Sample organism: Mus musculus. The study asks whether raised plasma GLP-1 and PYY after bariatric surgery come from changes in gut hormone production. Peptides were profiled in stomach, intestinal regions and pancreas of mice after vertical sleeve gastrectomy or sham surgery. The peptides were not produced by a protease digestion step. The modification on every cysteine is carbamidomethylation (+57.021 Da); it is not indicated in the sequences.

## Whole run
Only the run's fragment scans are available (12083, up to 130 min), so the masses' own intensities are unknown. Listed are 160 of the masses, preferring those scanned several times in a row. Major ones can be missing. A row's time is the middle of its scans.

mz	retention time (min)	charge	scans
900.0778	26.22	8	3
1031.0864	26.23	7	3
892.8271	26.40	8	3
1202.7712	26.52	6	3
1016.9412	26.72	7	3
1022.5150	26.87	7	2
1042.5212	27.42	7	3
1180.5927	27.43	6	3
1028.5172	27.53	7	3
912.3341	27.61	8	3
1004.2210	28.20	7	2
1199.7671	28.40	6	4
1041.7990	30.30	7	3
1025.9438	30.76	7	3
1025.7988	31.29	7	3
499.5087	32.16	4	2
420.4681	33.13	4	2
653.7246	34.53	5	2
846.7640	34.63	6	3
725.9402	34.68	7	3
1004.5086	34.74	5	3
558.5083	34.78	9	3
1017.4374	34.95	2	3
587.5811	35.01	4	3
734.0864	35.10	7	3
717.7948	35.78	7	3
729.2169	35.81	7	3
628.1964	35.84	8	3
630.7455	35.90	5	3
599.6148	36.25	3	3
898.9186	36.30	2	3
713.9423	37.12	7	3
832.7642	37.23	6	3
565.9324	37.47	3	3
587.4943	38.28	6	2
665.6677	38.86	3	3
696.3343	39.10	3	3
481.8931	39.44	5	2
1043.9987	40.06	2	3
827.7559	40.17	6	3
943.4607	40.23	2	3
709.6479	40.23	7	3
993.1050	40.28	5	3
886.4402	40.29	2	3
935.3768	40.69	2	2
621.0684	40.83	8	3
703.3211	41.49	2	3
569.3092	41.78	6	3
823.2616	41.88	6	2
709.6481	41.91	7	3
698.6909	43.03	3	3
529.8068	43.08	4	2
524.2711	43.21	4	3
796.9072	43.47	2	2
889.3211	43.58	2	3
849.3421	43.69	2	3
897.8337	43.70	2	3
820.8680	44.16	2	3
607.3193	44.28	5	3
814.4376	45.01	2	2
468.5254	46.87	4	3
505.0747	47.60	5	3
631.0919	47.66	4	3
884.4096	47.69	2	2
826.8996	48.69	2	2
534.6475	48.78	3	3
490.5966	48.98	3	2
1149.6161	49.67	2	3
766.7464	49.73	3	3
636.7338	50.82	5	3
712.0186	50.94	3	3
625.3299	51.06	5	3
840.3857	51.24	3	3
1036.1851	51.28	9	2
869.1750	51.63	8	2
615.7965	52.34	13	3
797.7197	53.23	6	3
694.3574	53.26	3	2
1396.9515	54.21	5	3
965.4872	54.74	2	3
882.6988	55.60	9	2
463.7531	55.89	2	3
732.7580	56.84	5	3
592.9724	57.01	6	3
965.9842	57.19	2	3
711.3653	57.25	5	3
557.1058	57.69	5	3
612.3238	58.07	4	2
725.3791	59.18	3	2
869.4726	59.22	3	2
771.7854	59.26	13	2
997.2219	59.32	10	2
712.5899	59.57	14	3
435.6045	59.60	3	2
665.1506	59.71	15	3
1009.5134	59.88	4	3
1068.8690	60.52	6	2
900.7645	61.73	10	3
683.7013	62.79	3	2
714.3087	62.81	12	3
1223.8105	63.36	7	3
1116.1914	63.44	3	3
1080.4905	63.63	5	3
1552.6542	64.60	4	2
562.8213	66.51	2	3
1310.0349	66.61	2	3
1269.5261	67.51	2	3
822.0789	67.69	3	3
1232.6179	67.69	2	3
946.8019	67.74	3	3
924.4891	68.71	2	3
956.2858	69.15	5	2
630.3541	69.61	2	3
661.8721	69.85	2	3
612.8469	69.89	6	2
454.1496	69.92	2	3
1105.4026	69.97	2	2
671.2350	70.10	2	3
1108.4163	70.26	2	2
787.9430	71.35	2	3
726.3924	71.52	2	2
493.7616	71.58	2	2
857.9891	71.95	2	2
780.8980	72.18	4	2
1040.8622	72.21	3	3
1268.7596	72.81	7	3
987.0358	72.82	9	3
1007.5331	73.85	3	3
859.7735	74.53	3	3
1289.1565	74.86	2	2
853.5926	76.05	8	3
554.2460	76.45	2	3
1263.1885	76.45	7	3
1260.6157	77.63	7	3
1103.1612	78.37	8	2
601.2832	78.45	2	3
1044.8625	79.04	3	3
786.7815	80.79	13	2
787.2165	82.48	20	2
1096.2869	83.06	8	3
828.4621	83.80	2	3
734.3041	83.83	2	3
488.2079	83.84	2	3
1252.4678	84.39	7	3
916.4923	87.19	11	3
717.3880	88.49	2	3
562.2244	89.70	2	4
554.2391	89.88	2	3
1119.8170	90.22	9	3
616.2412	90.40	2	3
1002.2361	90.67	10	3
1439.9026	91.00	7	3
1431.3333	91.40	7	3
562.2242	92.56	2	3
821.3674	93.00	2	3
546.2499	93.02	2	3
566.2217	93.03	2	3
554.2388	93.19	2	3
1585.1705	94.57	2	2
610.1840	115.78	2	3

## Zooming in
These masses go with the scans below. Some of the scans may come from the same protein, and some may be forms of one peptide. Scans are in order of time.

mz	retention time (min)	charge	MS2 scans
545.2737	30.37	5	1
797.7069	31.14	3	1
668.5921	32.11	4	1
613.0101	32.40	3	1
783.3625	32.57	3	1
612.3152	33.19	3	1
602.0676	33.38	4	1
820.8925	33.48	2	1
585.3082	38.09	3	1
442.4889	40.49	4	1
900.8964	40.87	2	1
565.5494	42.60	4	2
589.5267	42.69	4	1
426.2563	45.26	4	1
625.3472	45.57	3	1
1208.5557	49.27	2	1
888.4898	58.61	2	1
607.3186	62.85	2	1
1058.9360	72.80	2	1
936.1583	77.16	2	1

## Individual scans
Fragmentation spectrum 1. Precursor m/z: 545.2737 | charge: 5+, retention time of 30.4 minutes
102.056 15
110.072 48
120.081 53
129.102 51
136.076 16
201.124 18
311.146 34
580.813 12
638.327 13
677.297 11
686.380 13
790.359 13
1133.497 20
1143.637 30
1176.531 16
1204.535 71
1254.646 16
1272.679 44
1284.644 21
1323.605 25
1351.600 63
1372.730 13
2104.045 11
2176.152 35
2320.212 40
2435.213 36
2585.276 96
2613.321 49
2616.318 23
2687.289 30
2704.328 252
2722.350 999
Peak identities: 1143.637 y_9, 1272.679 y_10, 686.380 y_11(2+), 2320.212 y_19, 2435.213 y_20, 1133.497 b_10, 1204.535 b_11, 1351.600 b_12, 790.359 b_14(2+), 1323.605 a_12, 2722.350 p, 102.056 E immonium, 110.072 H immonium, 120.081 F immonium
Rank 1: ATDDRREGMTAFVEKRKANFKDH
Conf.: probable, 90%
Source protein: Enoyl-CoA hydratase, mitochondrial (Echs1, Q8BH95)

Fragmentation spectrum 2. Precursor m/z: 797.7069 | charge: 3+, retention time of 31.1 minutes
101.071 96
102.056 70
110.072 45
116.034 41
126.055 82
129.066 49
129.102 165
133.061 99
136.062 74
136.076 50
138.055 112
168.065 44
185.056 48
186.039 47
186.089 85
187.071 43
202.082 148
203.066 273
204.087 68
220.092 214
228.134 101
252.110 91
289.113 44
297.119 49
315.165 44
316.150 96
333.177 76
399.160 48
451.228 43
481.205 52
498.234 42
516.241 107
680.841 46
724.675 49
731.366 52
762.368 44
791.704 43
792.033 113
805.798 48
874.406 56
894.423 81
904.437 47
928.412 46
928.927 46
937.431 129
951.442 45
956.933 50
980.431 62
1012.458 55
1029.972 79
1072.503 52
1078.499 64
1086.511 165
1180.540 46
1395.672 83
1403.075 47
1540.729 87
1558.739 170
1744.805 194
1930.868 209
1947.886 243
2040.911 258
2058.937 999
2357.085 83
Peak identities: 220.092 y_2, 333.177 y_3, 874.406 y_16(2+), 202.082 b_3, 289.113 b_4, 516.241 b_6, 731.366 b_8, 894.423 b_9, 951.442 b_10, 1180.540 b_12, 1395.672 b_14, 1558.739 b_15, 1744.805 b_17, 937.431 b_18(2+), 1930.868 b_19, 2058.937 b_20, 1029.972 b_20(2+), 1086.511 b_21(2+), 203.066 y_2-17, 315.165 y_3-18, 316.150 y_3-17, 399.160 b_5-18, 498.234 b_6-18, 1540.729 b_15-18, 928.412 b_18-18(2+), 928.927 b_18-17(2+), 956.933 b_19-18(2+), 2040.911 b_20-18, 791.704 p-18(3+), 792.033 p-17(3+), 186.089 int. GQ, 187.071 int. GE, 228.134 int. QV, 101.071 Q immonium, 102.056 E immonium, 136.076 Y immonium
Rank 1: SGGSQVKSYGQTKSYGEEGQLNS
Conf.: confident, 99%
Source protein: Svs2 protein (Semg1, Q3B802)

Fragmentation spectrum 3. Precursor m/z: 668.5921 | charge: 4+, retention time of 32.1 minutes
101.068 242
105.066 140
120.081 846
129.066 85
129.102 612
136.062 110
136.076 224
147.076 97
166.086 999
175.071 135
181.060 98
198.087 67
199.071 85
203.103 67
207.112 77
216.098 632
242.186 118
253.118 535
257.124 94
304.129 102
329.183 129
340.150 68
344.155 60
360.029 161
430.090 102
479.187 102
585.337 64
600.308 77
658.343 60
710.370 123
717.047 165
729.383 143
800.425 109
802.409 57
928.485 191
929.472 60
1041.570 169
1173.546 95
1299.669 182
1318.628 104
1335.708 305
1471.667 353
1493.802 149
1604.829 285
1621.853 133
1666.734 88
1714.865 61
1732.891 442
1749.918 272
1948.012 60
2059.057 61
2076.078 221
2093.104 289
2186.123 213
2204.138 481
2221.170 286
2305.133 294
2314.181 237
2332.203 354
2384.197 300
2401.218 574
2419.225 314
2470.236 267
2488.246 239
Peak identities: 166.086 y_1, 253.118 y_2, 340.150 y_3, 216.098 b_2, 329.183 b_3, 729.383 b_7, 800.425 b_8, 928.485 b_9, 1041.570 b_10, 585.337 b_11(2+), 1604.829 b_15, 1732.891 b_16, 1948.012 b_18, 2076.078 b_19, 2204.138 b_20, 2332.203 b_21, 2419.225 b_22, 198.087 b_2-18, 199.071 b_2-17, 1714.865 b_16-18, 2059.057 b_19-17, 2186.123 b_20-18, 2314.181 b_21-18, 2401.218 b_22-18, 2488.246 b_23-18, 129.066 int. GA, 147.076 int. SS-28, 175.071 int. SS, 242.186 int. LK, 257.124 int. QQ, 344.155 int. SQQ, 120.081 F immonium, 136.076 Y immonium
Rank 1: SQLKSQGAQLKSYGQQKSQQQSSF
Conf.: confident, 99%
Source protein: Svs2 protein (Semg1, Q3B802)

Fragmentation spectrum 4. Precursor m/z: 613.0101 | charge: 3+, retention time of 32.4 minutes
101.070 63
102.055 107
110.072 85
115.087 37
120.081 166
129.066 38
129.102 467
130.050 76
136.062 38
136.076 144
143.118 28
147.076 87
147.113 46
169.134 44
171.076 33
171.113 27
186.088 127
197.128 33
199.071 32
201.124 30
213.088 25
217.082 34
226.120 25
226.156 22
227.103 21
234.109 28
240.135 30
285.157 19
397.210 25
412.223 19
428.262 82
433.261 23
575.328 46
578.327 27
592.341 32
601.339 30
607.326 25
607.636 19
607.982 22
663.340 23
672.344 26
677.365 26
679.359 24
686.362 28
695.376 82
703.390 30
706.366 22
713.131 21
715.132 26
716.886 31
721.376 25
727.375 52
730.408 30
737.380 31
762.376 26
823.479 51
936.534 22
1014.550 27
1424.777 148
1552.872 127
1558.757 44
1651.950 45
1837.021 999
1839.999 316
Peak identities: 147.113 y_1, 695.376 y_6, 823.479 y_7, 936.534 y_8, 1424.777 y_13, 1552.872 y_14, 1651.950 y_15, 186.088 b_2, 285.157 b_3, 1014.550 b_10, 129.102 y_1-18, 677.365 y_6-18, 716.886 b_14-17(2+), 607.326 p-17(3+), 1837.021 p, 101.070 Q immonium, 136.076 Y immonium
Rank 1: GQVKSSVSQIKSYGQLK
Conf.: probable, 90%
Source protein: Svs2 protein (Semg1, Q3B802)

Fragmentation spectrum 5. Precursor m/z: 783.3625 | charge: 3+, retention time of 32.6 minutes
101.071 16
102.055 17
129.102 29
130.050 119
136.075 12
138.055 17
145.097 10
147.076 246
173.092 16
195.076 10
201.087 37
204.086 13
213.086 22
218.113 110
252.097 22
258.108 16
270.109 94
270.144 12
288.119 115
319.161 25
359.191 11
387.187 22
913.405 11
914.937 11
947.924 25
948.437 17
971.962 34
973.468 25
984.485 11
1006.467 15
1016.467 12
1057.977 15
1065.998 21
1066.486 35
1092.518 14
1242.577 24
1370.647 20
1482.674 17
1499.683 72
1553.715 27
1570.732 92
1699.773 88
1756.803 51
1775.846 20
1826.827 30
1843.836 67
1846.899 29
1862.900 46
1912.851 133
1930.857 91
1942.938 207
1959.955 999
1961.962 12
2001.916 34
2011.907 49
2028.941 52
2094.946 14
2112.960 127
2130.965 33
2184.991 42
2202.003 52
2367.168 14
Peak identities: 147.076 y_1, 218.113 y_2, 319.161 y_3, 1242.577 b_10, 1370.647 b_11, 1499.683 b_12, 1570.732 b_13, 1699.773 b_14, 1756.803 b_15, 1843.836 b_16, 1930.857 b_17, 2130.965 b_19, 1065.998 b_19(2+), 2202.003 b_20, 130.050 y_1-17, 201.087 y_2-17, 1066.486 y_19-17(2+), 1482.674 b_12-17, 1553.715 b_13-17, 1826.827 b_16-17, 913.405 b_16-18(2+), 1912.851 b_17-18, 2011.907 b_18-18, 1006.467 b_18-18(2+), 2112.960 b_19-18, 2184.991 b_20-17, 1092.518 b_20-18(2+), 145.097 int. TA-28, 173.092 int. TA, 258.108 int. EQ, 359.191 int. SVTA, 101.071 Q immonium, 102.055 E immonium
Rank 1: KARELEQEEEQEAEGSSVTAQ
Conf.: probable, 90%
Source protein: Calcitonin gene-related peptide 1 (Calca, Q99JA0)

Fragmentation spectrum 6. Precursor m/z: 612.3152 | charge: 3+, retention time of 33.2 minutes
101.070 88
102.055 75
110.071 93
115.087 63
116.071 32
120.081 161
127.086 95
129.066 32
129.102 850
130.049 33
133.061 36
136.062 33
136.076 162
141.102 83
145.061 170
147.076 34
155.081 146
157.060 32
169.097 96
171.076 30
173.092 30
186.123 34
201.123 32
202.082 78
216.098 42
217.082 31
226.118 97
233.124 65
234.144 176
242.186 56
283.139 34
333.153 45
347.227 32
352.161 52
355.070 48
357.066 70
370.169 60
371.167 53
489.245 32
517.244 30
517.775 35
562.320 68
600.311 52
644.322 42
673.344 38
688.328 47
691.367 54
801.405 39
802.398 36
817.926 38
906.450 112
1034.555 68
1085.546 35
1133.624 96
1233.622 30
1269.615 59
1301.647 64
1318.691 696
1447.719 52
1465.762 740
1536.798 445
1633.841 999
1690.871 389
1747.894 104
Peak identities: 234.144 y_2, 347.227 y_3, 562.320 y_5, 691.367 y_6, 906.450 y_8, 1034.555 y_9, 517.775 y_9(2+), 1133.624 y_10, 1318.691 y_12, 1465.762 y_13, 1536.798 y_14, 1633.841 y_15, 1690.871 y_16, 1747.894 y_17, 145.061 b_2, 202.082 b_3, 370.169 b_5, 517.244 b_6, 801.405 b_16(2+), 673.344 y_6-18, 802.398 y_7-17, 352.161 b_5-18, 489.245 a_6, 127.086 int. GP-28, 141.102 int. PA-28, 155.081 int. GP, 169.097 int. PA, 216.098 int. SQ, 217.082 int. ES, 226.118 int. GPA, 242.186 int. IK, 283.139 int. GGPA, 333.153 int. FGQ, 600.311 int. PAFGQV, 101.070 Q immonium, 102.055 E immonium, 120.081 F immonium
Rank 1: SGGPAFGQVKSQESQIKS
Conf.: confident, 99%
Source protein: Svs2 protein (Semg1, Q3B802)

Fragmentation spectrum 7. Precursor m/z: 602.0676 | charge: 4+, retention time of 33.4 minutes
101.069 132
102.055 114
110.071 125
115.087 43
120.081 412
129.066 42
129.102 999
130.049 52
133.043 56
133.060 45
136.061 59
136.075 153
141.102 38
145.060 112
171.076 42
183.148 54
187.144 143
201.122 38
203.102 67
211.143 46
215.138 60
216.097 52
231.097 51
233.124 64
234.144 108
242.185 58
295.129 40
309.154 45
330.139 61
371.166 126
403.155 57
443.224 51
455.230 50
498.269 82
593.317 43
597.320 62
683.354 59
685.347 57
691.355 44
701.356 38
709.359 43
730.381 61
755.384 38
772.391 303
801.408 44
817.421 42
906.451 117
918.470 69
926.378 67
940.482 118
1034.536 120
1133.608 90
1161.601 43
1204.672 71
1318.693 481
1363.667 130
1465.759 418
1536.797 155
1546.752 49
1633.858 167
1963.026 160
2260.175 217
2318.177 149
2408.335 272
Against scan 6, the neutral mass is about 570.32 Da heavier. Recurring here: scan 6's y_6, y_8, y_9, y_10, y_12, y_13, y_14 and y_15. Moved by the same mass: scan 6's b_3 to 772.391 (b_9 here), b_5 to 940.482 (b_11 here), y_17 to 2318.177 (y_23 here).
Peak identities: 234.144 y_2, 691.355 y_6, 906.451 y_8, 1034.536 y_9, 1133.608 y_10, 1318.693 y_12, 1465.759 y_13, 1536.797 y_14, 1633.858 y_15, 817.421 y_15(2+), 1963.026 y_19, 2318.177 y_23, 145.060 b_2, 330.139 b_4, 443.224 b_5, 772.391 b_9, 940.482 b_11, 801.408 y_7-18, 216.097 int. SQ, 242.185 int. LK, 101.069 Q immonium, 102.055 E immonium, 120.081 F immonium
Rank 1: SGGQLKSGGPAFGQVKSQESQIKS
Conf.: confident, 99%
Source protein: Svs2 protein (Semg1, Q3B802)

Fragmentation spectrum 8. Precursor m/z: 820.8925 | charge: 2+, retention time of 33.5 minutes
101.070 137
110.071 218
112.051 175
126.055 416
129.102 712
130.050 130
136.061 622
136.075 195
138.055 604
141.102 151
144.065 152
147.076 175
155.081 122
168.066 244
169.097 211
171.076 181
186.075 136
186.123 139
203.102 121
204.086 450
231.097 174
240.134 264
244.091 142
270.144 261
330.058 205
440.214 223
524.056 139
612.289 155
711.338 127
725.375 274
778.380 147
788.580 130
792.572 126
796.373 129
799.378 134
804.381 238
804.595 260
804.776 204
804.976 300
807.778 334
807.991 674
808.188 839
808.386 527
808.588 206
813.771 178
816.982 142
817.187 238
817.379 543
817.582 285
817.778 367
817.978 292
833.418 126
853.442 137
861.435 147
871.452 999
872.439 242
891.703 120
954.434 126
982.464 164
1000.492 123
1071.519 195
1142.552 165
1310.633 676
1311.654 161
Peak identities: 147.076 y_1, 871.452 y_8, 1000.492 y_9, 1071.519 y_10, 1142.552 y_11, 1310.633 y_13, 244.091 b_3, 130.050 y_1-17, 853.442 y_8-18, 982.464 y_9-18, 101.070 Q immonium
Rank 1: GDASPAAAEPGAKEELQ
Conf.: probable, 90%
Source protein: Myristoylated alanine-rich C-kinase substrate (Marcks, P26645)

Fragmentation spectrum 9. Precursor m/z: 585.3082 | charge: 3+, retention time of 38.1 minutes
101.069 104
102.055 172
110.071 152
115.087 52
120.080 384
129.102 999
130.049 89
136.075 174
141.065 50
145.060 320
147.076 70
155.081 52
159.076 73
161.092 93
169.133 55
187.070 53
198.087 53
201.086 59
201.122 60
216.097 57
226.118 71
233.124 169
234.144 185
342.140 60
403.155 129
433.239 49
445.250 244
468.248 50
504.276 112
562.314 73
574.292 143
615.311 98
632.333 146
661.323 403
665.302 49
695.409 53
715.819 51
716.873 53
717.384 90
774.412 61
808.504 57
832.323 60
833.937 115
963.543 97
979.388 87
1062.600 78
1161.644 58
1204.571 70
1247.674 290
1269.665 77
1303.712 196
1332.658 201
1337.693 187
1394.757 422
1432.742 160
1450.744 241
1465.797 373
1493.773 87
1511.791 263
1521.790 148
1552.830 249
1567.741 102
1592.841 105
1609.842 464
Peak identities: 234.144 y_2, 562.314 y_5, 963.543 y_9, 1062.600 y_10, 1247.674 y_12, 1394.757 y_13, 1465.797 y_14, 1552.830 y_15, 1609.842 y_16, 833.937 y_17(2+), 145.060 b_2, 342.140 b_5-18, 198.087 int. GSA-18, 216.097 int. GSA, 101.069 Q immonium, 120.080 F immonium
Rank 1: SGGSAFGQVKSSVSQIKS
Conf.: confident, 99%
Source protein: Svs2 protein (Semg1, Q3B802)

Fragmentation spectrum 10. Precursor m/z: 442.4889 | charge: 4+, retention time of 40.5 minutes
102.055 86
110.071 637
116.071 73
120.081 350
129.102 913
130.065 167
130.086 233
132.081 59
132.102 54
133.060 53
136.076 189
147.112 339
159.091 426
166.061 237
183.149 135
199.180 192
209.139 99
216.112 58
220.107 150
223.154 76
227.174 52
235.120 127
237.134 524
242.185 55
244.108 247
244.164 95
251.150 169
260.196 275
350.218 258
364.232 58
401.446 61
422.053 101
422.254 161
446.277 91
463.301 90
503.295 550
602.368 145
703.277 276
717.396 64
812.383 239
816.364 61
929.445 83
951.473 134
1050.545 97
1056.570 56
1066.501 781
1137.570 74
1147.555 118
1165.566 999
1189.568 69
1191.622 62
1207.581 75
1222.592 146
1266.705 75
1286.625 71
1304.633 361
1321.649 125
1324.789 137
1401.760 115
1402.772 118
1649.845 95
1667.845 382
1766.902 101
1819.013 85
Peak identities: 147.112 y_1, 260.196 y_2, 446.277 y_3, 503.295 y_4, 602.368 y_5, 717.396 y_6, 1207.581 y_10, 1304.633 y_11, 1667.845 y_14, 237.134 b_2, 350.218 b_3, 463.301 b_4, 1050.545 b_9, 1165.566 b_10, 1321.649 b_12, 129.102 y_1-18, 130.086 y_1-17, 242.185 y_2-18, 951.473 y_8-18, 1189.568 y_10-18, 1286.625 y_11-18, 1649.845 y_14-18, 1147.555 b_10-18, 209.139 a_2, 1137.570 a_10, 199.180 int. LL-28, 216.112 int. GW-28, 223.154 int. HL-28, 227.174 int. LL, 235.120 int. PH, 244.108 int. GW, 251.150 int. HL, 364.232 int. HLL, 703.277 int. PHTHDD, 110.071 H immonium, 159.091 W immonium
Rank 1: VHLLPHTHDDVGWLK
Conf.: confident, 99%
Source protein: Lysosomal alpha-mannosidase (Man2b1, O09159)

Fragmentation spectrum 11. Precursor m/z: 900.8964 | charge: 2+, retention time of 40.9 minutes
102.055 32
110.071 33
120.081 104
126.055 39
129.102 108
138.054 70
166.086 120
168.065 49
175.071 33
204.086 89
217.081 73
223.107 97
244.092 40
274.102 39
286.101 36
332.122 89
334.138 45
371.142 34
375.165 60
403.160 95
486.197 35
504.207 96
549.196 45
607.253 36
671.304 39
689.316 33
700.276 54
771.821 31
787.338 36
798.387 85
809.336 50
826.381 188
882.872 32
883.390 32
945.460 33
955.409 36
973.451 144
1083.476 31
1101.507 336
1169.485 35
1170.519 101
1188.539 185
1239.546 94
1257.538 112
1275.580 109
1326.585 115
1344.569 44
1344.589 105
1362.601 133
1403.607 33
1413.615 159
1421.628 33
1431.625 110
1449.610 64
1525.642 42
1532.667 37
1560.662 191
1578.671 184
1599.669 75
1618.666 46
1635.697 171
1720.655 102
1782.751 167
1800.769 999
Peak identities: 166.086 y_1, 223.107 y_2, 700.276 y_7, 1169.485 y_11, 332.122 b_3, 403.160 b_4, 504.207 b_5, 689.316 b_7, 826.381 b_8, 973.451 b_9, 1101.507 b_10, 1188.539 b_11, 1275.580 b_12, 1362.601 b_13, 1578.671 b_15, 1635.697 b_16, 334.138 y_3-18, 486.197 b_5-18, 1170.519 b_11-18, 1344.589 b_13-18, 1431.625 b_14-18, 1560.662 b_15-18, 1618.666 b_16-17, 375.165 a_4, 798.387 a_8, 945.460 a_9, 1800.769 p, 175.071 int. SS, 217.081 int. SE, 274.102 int. SEG, 102.055 E immonium, 110.071 H immonium, 120.081 F immonium
Rank 1: [Gln->pyro-Glu]-QYGATKGHFQSSSSEGF
Conf.: confident, 99%
Source protein: Svs2 protein (Semg1, Q3B802)

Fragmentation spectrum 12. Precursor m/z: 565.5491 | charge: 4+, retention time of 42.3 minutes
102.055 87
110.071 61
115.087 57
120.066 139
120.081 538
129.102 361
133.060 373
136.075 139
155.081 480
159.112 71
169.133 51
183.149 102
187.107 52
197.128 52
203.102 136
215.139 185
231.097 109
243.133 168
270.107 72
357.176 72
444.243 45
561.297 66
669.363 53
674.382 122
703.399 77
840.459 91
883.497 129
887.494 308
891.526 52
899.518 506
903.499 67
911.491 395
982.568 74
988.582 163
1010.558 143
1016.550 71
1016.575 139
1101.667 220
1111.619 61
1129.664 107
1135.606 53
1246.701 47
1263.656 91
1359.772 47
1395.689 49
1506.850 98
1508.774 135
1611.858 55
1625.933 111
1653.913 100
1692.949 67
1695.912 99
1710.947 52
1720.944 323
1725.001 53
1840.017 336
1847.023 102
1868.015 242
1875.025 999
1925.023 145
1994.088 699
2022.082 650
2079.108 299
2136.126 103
Peak identities: -
Rank 1: no reliable match

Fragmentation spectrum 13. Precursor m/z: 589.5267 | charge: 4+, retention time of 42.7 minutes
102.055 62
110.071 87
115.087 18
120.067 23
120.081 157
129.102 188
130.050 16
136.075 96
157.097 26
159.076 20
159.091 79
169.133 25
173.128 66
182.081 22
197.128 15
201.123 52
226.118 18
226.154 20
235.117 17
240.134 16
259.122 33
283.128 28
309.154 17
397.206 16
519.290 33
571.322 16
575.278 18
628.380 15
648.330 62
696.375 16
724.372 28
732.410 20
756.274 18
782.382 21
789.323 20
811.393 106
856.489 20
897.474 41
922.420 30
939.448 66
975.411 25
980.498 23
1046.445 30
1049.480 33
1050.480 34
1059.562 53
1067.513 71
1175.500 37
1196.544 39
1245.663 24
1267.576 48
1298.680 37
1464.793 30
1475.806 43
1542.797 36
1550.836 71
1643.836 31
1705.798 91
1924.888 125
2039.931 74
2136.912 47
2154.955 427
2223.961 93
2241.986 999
Peak identities: 519.290 y_4, 648.330 y_5, 811.393 y_6, 939.448 y_7, 1067.513 y_8, 1196.544 y_9, 1267.576 y_10, 1924.888 y_15, 2039.931 y_16, 2154.955 y_17, 2241.986 y_18, 201.123 b_2, 922.420 y_7-17, 1049.480 y_8-18, 1050.480 y_8-17, 2136.912 y_17-18, 2223.961 y_18-18, 173.128 a_2, 102.055 E immonium, 136.075 Y immonium, 159.091 W immonium
Rank 1: LSDDDRVTWAEQQYEKERS
Conf.: confident, 99%
Source protein: Neuroendocrine convertase 1 (Pcsk1, P63239)

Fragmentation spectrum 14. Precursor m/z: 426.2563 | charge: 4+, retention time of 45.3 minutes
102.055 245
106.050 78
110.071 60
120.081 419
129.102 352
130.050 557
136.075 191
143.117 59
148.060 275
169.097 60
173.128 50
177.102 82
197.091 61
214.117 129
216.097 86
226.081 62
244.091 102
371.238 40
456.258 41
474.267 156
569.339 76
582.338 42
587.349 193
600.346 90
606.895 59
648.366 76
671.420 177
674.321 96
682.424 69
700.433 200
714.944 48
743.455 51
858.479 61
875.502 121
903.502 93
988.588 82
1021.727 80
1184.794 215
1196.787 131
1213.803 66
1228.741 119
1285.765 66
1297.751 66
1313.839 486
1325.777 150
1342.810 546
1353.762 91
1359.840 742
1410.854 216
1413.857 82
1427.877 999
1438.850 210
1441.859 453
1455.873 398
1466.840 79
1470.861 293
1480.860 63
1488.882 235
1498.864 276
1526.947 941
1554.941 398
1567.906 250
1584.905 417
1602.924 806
Peak identities: 148.060 y_1, 474.267 y_4, 587.349 y_5, 700.433 y_6, 1196.787 y_10, 1359.840 y_11, 1488.882 y_12, 1602.924 y_13, 214.117 b_2, 903.502 b_7, 1228.741 b_10, 1441.859 b_12, 1554.941 b_13, 130.050 y_1-18, 456.258 y_4-18, 569.339 y_5-18, 682.424 y_6-18, 1342.810 y_11-17, 671.420 y_11-18(2+), 1470.861 y_12-18, 1584.905 y_13-18, 197.091 b_2-17, 875.502 a_7, 1413.857 a_12, 1526.947 a_13, 216.097 int. NE-28, 226.081 int. NE-18, 244.091 int. NE, 102.055 E immonium, 136.075 Y immonium
Rank 1: VNEYKRIVLLRGLE
Conf.: confident, 99%
Source protein: Interferon-activable protein 204 (Ifi204, P0DOV2) (or a close relative)

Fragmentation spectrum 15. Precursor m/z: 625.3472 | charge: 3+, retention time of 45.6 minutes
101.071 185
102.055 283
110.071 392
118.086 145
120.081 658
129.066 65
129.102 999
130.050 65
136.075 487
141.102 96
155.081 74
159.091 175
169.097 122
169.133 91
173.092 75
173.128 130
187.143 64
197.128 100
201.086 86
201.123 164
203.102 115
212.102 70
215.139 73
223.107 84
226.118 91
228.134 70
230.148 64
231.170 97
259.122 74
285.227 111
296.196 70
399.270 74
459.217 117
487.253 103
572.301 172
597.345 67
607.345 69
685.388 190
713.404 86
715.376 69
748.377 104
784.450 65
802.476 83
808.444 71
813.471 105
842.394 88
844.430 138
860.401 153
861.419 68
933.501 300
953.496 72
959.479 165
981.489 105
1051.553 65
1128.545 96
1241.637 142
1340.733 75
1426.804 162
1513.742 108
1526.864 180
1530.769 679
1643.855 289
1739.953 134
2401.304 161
Peak identities: 118.086 y_1, 231.170 y_2, 173.092 b_2, 487.253 b_5, 860.401 b_9, 959.479 b_10, 1530.769 b_15, 1643.855 b_16, 784.450 y_7-18, 685.388 y_13-18(2+), 155.081 b_2-18, 842.394 b_9-18, 1513.742 b_15-17, 459.217 int. DTKN, 101.071 Q immonium
Rank 1: ATKADGSTQVIDTKNILV
Conf.: probable, 90%
Source protein: Dihydrolipoyl dehydrogenase, mitochondrial (Dld, O08749)

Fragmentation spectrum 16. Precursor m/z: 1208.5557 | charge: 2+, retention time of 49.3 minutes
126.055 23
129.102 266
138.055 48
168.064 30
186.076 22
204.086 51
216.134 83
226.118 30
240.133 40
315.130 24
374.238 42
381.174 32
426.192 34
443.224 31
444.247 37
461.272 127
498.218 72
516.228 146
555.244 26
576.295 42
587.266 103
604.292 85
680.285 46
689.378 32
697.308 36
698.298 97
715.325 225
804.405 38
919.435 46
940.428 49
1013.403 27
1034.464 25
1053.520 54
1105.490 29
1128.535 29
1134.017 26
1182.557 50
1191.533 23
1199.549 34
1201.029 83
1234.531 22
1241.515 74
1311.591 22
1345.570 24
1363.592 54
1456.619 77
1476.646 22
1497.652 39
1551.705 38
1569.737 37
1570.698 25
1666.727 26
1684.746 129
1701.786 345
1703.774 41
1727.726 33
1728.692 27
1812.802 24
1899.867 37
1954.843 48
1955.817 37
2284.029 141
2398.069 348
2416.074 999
Peak identities: 374.238 y_3, 461.272 y_4, 576.295 y_5, 689.378 y_6, 804.405 y_7, 919.435 y_8, 1034.464 y_9, 1105.490 y_10, 1234.531 y_11, 1363.592 y_12, 1476.646 y_13, 1701.786 y_15, 516.228 b_4, 587.266 b_5, 715.325 b_6, 940.428 b_8, 1053.520 b_9, 1182.557 b_10, 1311.591 b_11, 1497.652 b_13, 1727.726 b_15, 1955.817 b_17, 2284.029 b_20, 444.247 y_4-17, 1345.570 y_12-18, 1684.746 y_15-17, 1812.802 y_16-17, 498.218 b_4-18, 697.308 b_6-18, 698.298 b_6-17, 1013.403 b_18-17(2+), 1134.017 b_20-17(2+), 1199.549 p-18(2+), 2416.074 p, 216.134 int. SK, 226.118 int. QP, 315.130 int. DAQ, 443.224 int. KDAQ
Rank 1: [Acetyl]-TEKDAQPQLEEADDDLDSKLN
Conf.: confident, 99%
Source protein: Rho GDP-dissociation inhibitor 2 (Arhgdib, Q61599)

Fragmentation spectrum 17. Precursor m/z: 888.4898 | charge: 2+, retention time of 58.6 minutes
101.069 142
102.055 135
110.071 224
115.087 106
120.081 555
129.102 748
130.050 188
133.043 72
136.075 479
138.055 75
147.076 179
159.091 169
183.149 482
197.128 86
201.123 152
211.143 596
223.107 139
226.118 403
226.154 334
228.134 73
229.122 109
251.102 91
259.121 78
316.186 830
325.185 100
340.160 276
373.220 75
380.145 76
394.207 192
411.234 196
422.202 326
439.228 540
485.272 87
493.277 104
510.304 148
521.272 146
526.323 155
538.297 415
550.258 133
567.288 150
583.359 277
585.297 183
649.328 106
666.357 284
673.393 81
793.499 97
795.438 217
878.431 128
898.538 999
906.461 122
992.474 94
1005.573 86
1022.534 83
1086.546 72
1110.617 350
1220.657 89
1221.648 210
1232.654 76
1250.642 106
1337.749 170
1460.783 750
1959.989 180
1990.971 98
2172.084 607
Peak identities: 316.186 y_3, 526.323 y_5, 673.393 y_6, 898.538 y_8, 1110.617 y_10, 1337.749 y_12, 340.160 b_4, 439.228 b_5, 538.297 b_6, 666.357 b_7, 878.431 b_9, 1250.642 b_12, 1460.783 b_14, 201.123 y_2-18, 1220.657 y_11-18, 1221.648 y_11-17, 422.202 b_5-17, 521.272 b_6-17, 649.328 b_7-17, 1086.546 b_11-17, 1232.654 b_12-18, 411.234 a_5, 510.304 a_6, 183.149 int. PI-28, 211.143 int. PI, 226.118 int. PQ, 226.154 int. PK, 228.134 int. QV, 325.185 int. PQV, 373.220 int. PKF, 583.359 int. PKFPI, 120.081 F immonium
Rank 1: GGPQVVQPDPKFPIPIS
Conf.: confident, 99%
Source protein: Amine oxidase (Aoc1l3, Q6WIZ7)

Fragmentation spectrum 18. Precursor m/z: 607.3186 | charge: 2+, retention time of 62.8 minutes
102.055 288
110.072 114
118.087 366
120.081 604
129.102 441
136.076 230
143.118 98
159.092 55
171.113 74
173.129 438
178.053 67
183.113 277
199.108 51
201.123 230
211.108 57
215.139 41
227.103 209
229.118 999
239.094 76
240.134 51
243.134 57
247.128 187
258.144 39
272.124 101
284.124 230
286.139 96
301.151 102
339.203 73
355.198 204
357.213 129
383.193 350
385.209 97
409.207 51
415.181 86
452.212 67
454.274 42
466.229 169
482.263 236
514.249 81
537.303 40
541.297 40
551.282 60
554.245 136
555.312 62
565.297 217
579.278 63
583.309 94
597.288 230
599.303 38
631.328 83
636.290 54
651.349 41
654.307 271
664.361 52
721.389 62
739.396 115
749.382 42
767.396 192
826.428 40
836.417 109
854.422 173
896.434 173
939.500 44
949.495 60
Peak identities: 118.087 y_1, 247.128 y_2, 631.328 y_6, 201.123 b_2, 583.309 b_6, 854.422 b_9, 229.118 y_2-18, 514.249 y_5-18, 183.113 b_2-18, 409.207 b_4-18, 466.229 b_5-18, 565.297 b_6-18, 664.361 b_7-18, 836.417 b_9-18, 949.495 b_10-18, 173.129 a_2, 555.312 a_6, 826.428 a_9, 272.124 int. VDG, 284.124 int. PEG, 286.139 int. EGV, 383.193 int. PEGV, 385.209 int. EGVV, 415.181 int. DGIE, 482.263 int. PEGVV, 597.288 int. PEGVVD, 102.055 E immonium
Rank 1: SLPEGVVDGIEV
Conf.: probable, 90%
Source protein: Inter-alpha-trypsin inhibitor heavy chain H3 (Itih3, Q61704)

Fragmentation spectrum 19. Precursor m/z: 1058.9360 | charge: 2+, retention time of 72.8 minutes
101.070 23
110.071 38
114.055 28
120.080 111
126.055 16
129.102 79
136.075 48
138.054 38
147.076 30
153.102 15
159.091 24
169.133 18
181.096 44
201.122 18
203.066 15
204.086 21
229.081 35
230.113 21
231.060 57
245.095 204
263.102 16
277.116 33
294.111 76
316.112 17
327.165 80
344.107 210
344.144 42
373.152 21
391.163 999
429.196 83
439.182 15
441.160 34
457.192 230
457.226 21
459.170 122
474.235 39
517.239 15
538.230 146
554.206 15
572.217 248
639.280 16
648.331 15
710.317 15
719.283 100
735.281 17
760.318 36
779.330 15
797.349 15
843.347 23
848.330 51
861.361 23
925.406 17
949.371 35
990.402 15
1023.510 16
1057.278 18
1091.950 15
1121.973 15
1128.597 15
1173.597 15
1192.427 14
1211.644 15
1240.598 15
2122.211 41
Peak identities: 147.076 y_1, 294.111 y_2, 391.163 y_3, 538.230 y_4, 639.280 y_5, 710.317 y_6, 797.349 y_7, 925.406 y_9, 114.055 b_1, 229.081 b_2, 344.107 b_3, 457.192 b_4, 572.217 b_5, 719.283 b_6, 848.330 b_7, 949.371 b_8, 230.113 y_2-64, 327.165 y_3-64, 373.152 y_3-18, 474.235 y_4-64, 779.330 y_7-18, 439.182 b_4-18, 554.206 b_5-18, 316.112 a_3, 429.196 a_4, 203.066 int. DD-28, 231.060 int. DD, 245.095 int. PM[Oxidation], 263.102 int. DF, 277.116 int. FE, 344.144 int. DDL, 459.170 int. DDLD, 101.070 Q immonium, 120.080 F immonium
Rank 1: [Acetyl]-ADDLDFETGDAGASATFPM[Oxidation]Q
Conf.: confident, 99%
Source protein: Eukaryotic translation initiation factor 5A-1 (Eif5a, P63242)

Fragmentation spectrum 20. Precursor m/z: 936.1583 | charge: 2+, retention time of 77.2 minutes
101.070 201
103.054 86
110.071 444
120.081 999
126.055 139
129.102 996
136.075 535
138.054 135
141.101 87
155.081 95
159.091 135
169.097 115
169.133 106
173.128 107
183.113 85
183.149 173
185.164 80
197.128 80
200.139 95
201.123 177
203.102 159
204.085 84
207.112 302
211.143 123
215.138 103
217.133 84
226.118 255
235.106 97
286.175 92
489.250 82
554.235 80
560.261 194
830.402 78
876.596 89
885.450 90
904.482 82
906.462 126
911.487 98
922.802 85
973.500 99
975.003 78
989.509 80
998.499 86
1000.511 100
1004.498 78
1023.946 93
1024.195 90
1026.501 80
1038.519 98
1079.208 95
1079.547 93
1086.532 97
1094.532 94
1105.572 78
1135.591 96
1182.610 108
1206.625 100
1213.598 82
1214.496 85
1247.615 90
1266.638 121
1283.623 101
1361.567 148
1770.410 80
Peak identities: -
Rank 1: none found

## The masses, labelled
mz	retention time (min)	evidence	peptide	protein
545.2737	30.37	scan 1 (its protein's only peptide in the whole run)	ATDDRREGMTAFVEKRKANFKDH	Echs1 (rests on one peptide)
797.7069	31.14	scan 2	SGGSQVKSYGQTKSYGEEGQLNS	Semg1
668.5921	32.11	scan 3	SQLKSQGAQLKSYGQQKSQQQSSF	Semg1
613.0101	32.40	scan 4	GQVKSSVSQIKSYGQLK	Semg1
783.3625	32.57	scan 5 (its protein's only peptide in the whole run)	KARELEQEEEQEAEGSSVTAQ	Calca (rests on one peptide)
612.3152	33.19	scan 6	SGGPAFGQVKSQESQIKS	Semg1
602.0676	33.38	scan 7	SGGQLKSGGPAFGQVKSQESQIKS	Semg1
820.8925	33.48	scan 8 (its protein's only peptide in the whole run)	GDASPAAAEPGAKEELQ	Marcks (rests on one peptide)
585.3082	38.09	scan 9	SGGSAFGQVKSSVSQIKS	Semg1
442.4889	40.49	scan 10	VHLLPHTHDDVGWLK	Man2b1
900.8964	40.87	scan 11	[Gln->pyro-Glu]-QYGATKGHFQSSSSEGF	Semg1
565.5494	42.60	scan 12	unassigned	-
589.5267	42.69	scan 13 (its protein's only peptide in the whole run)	LSDDDRVTWAEQQYEKERS	Pcsk1 (rests on one peptide)
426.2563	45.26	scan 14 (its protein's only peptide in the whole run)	VNEYKRIVLLRGLE	Ifi204 (or a close relative) (rests on one peptide)
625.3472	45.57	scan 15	ATKADGSTQVIDTKNILV	Dld
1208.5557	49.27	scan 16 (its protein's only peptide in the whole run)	[Acetyl]-TEKDAQPQLEEADDDLDSKLN	Arhgdib (rests on one peptide)
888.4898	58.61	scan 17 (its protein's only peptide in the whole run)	GGPQVVQPDPKFPIPIS	Aoc1l3 (rests on one peptide)
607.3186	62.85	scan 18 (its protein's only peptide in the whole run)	SLPEGVVDGIEV	Itih3 (rests on one peptide)
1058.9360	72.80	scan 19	[Acetyl]-ADDLDFETGDAGASATFPM[Oxidation]Q	Eif5a
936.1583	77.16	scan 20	unassigned	-

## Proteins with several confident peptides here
- Scans 2, 3, 4, 6, 7, 9 and 11: 7 peptides of Svs2 protein (Semg1, Q3B802). These scans cover residues 23-39, 126-172, 207-229 and 231-254 of its 409 residues.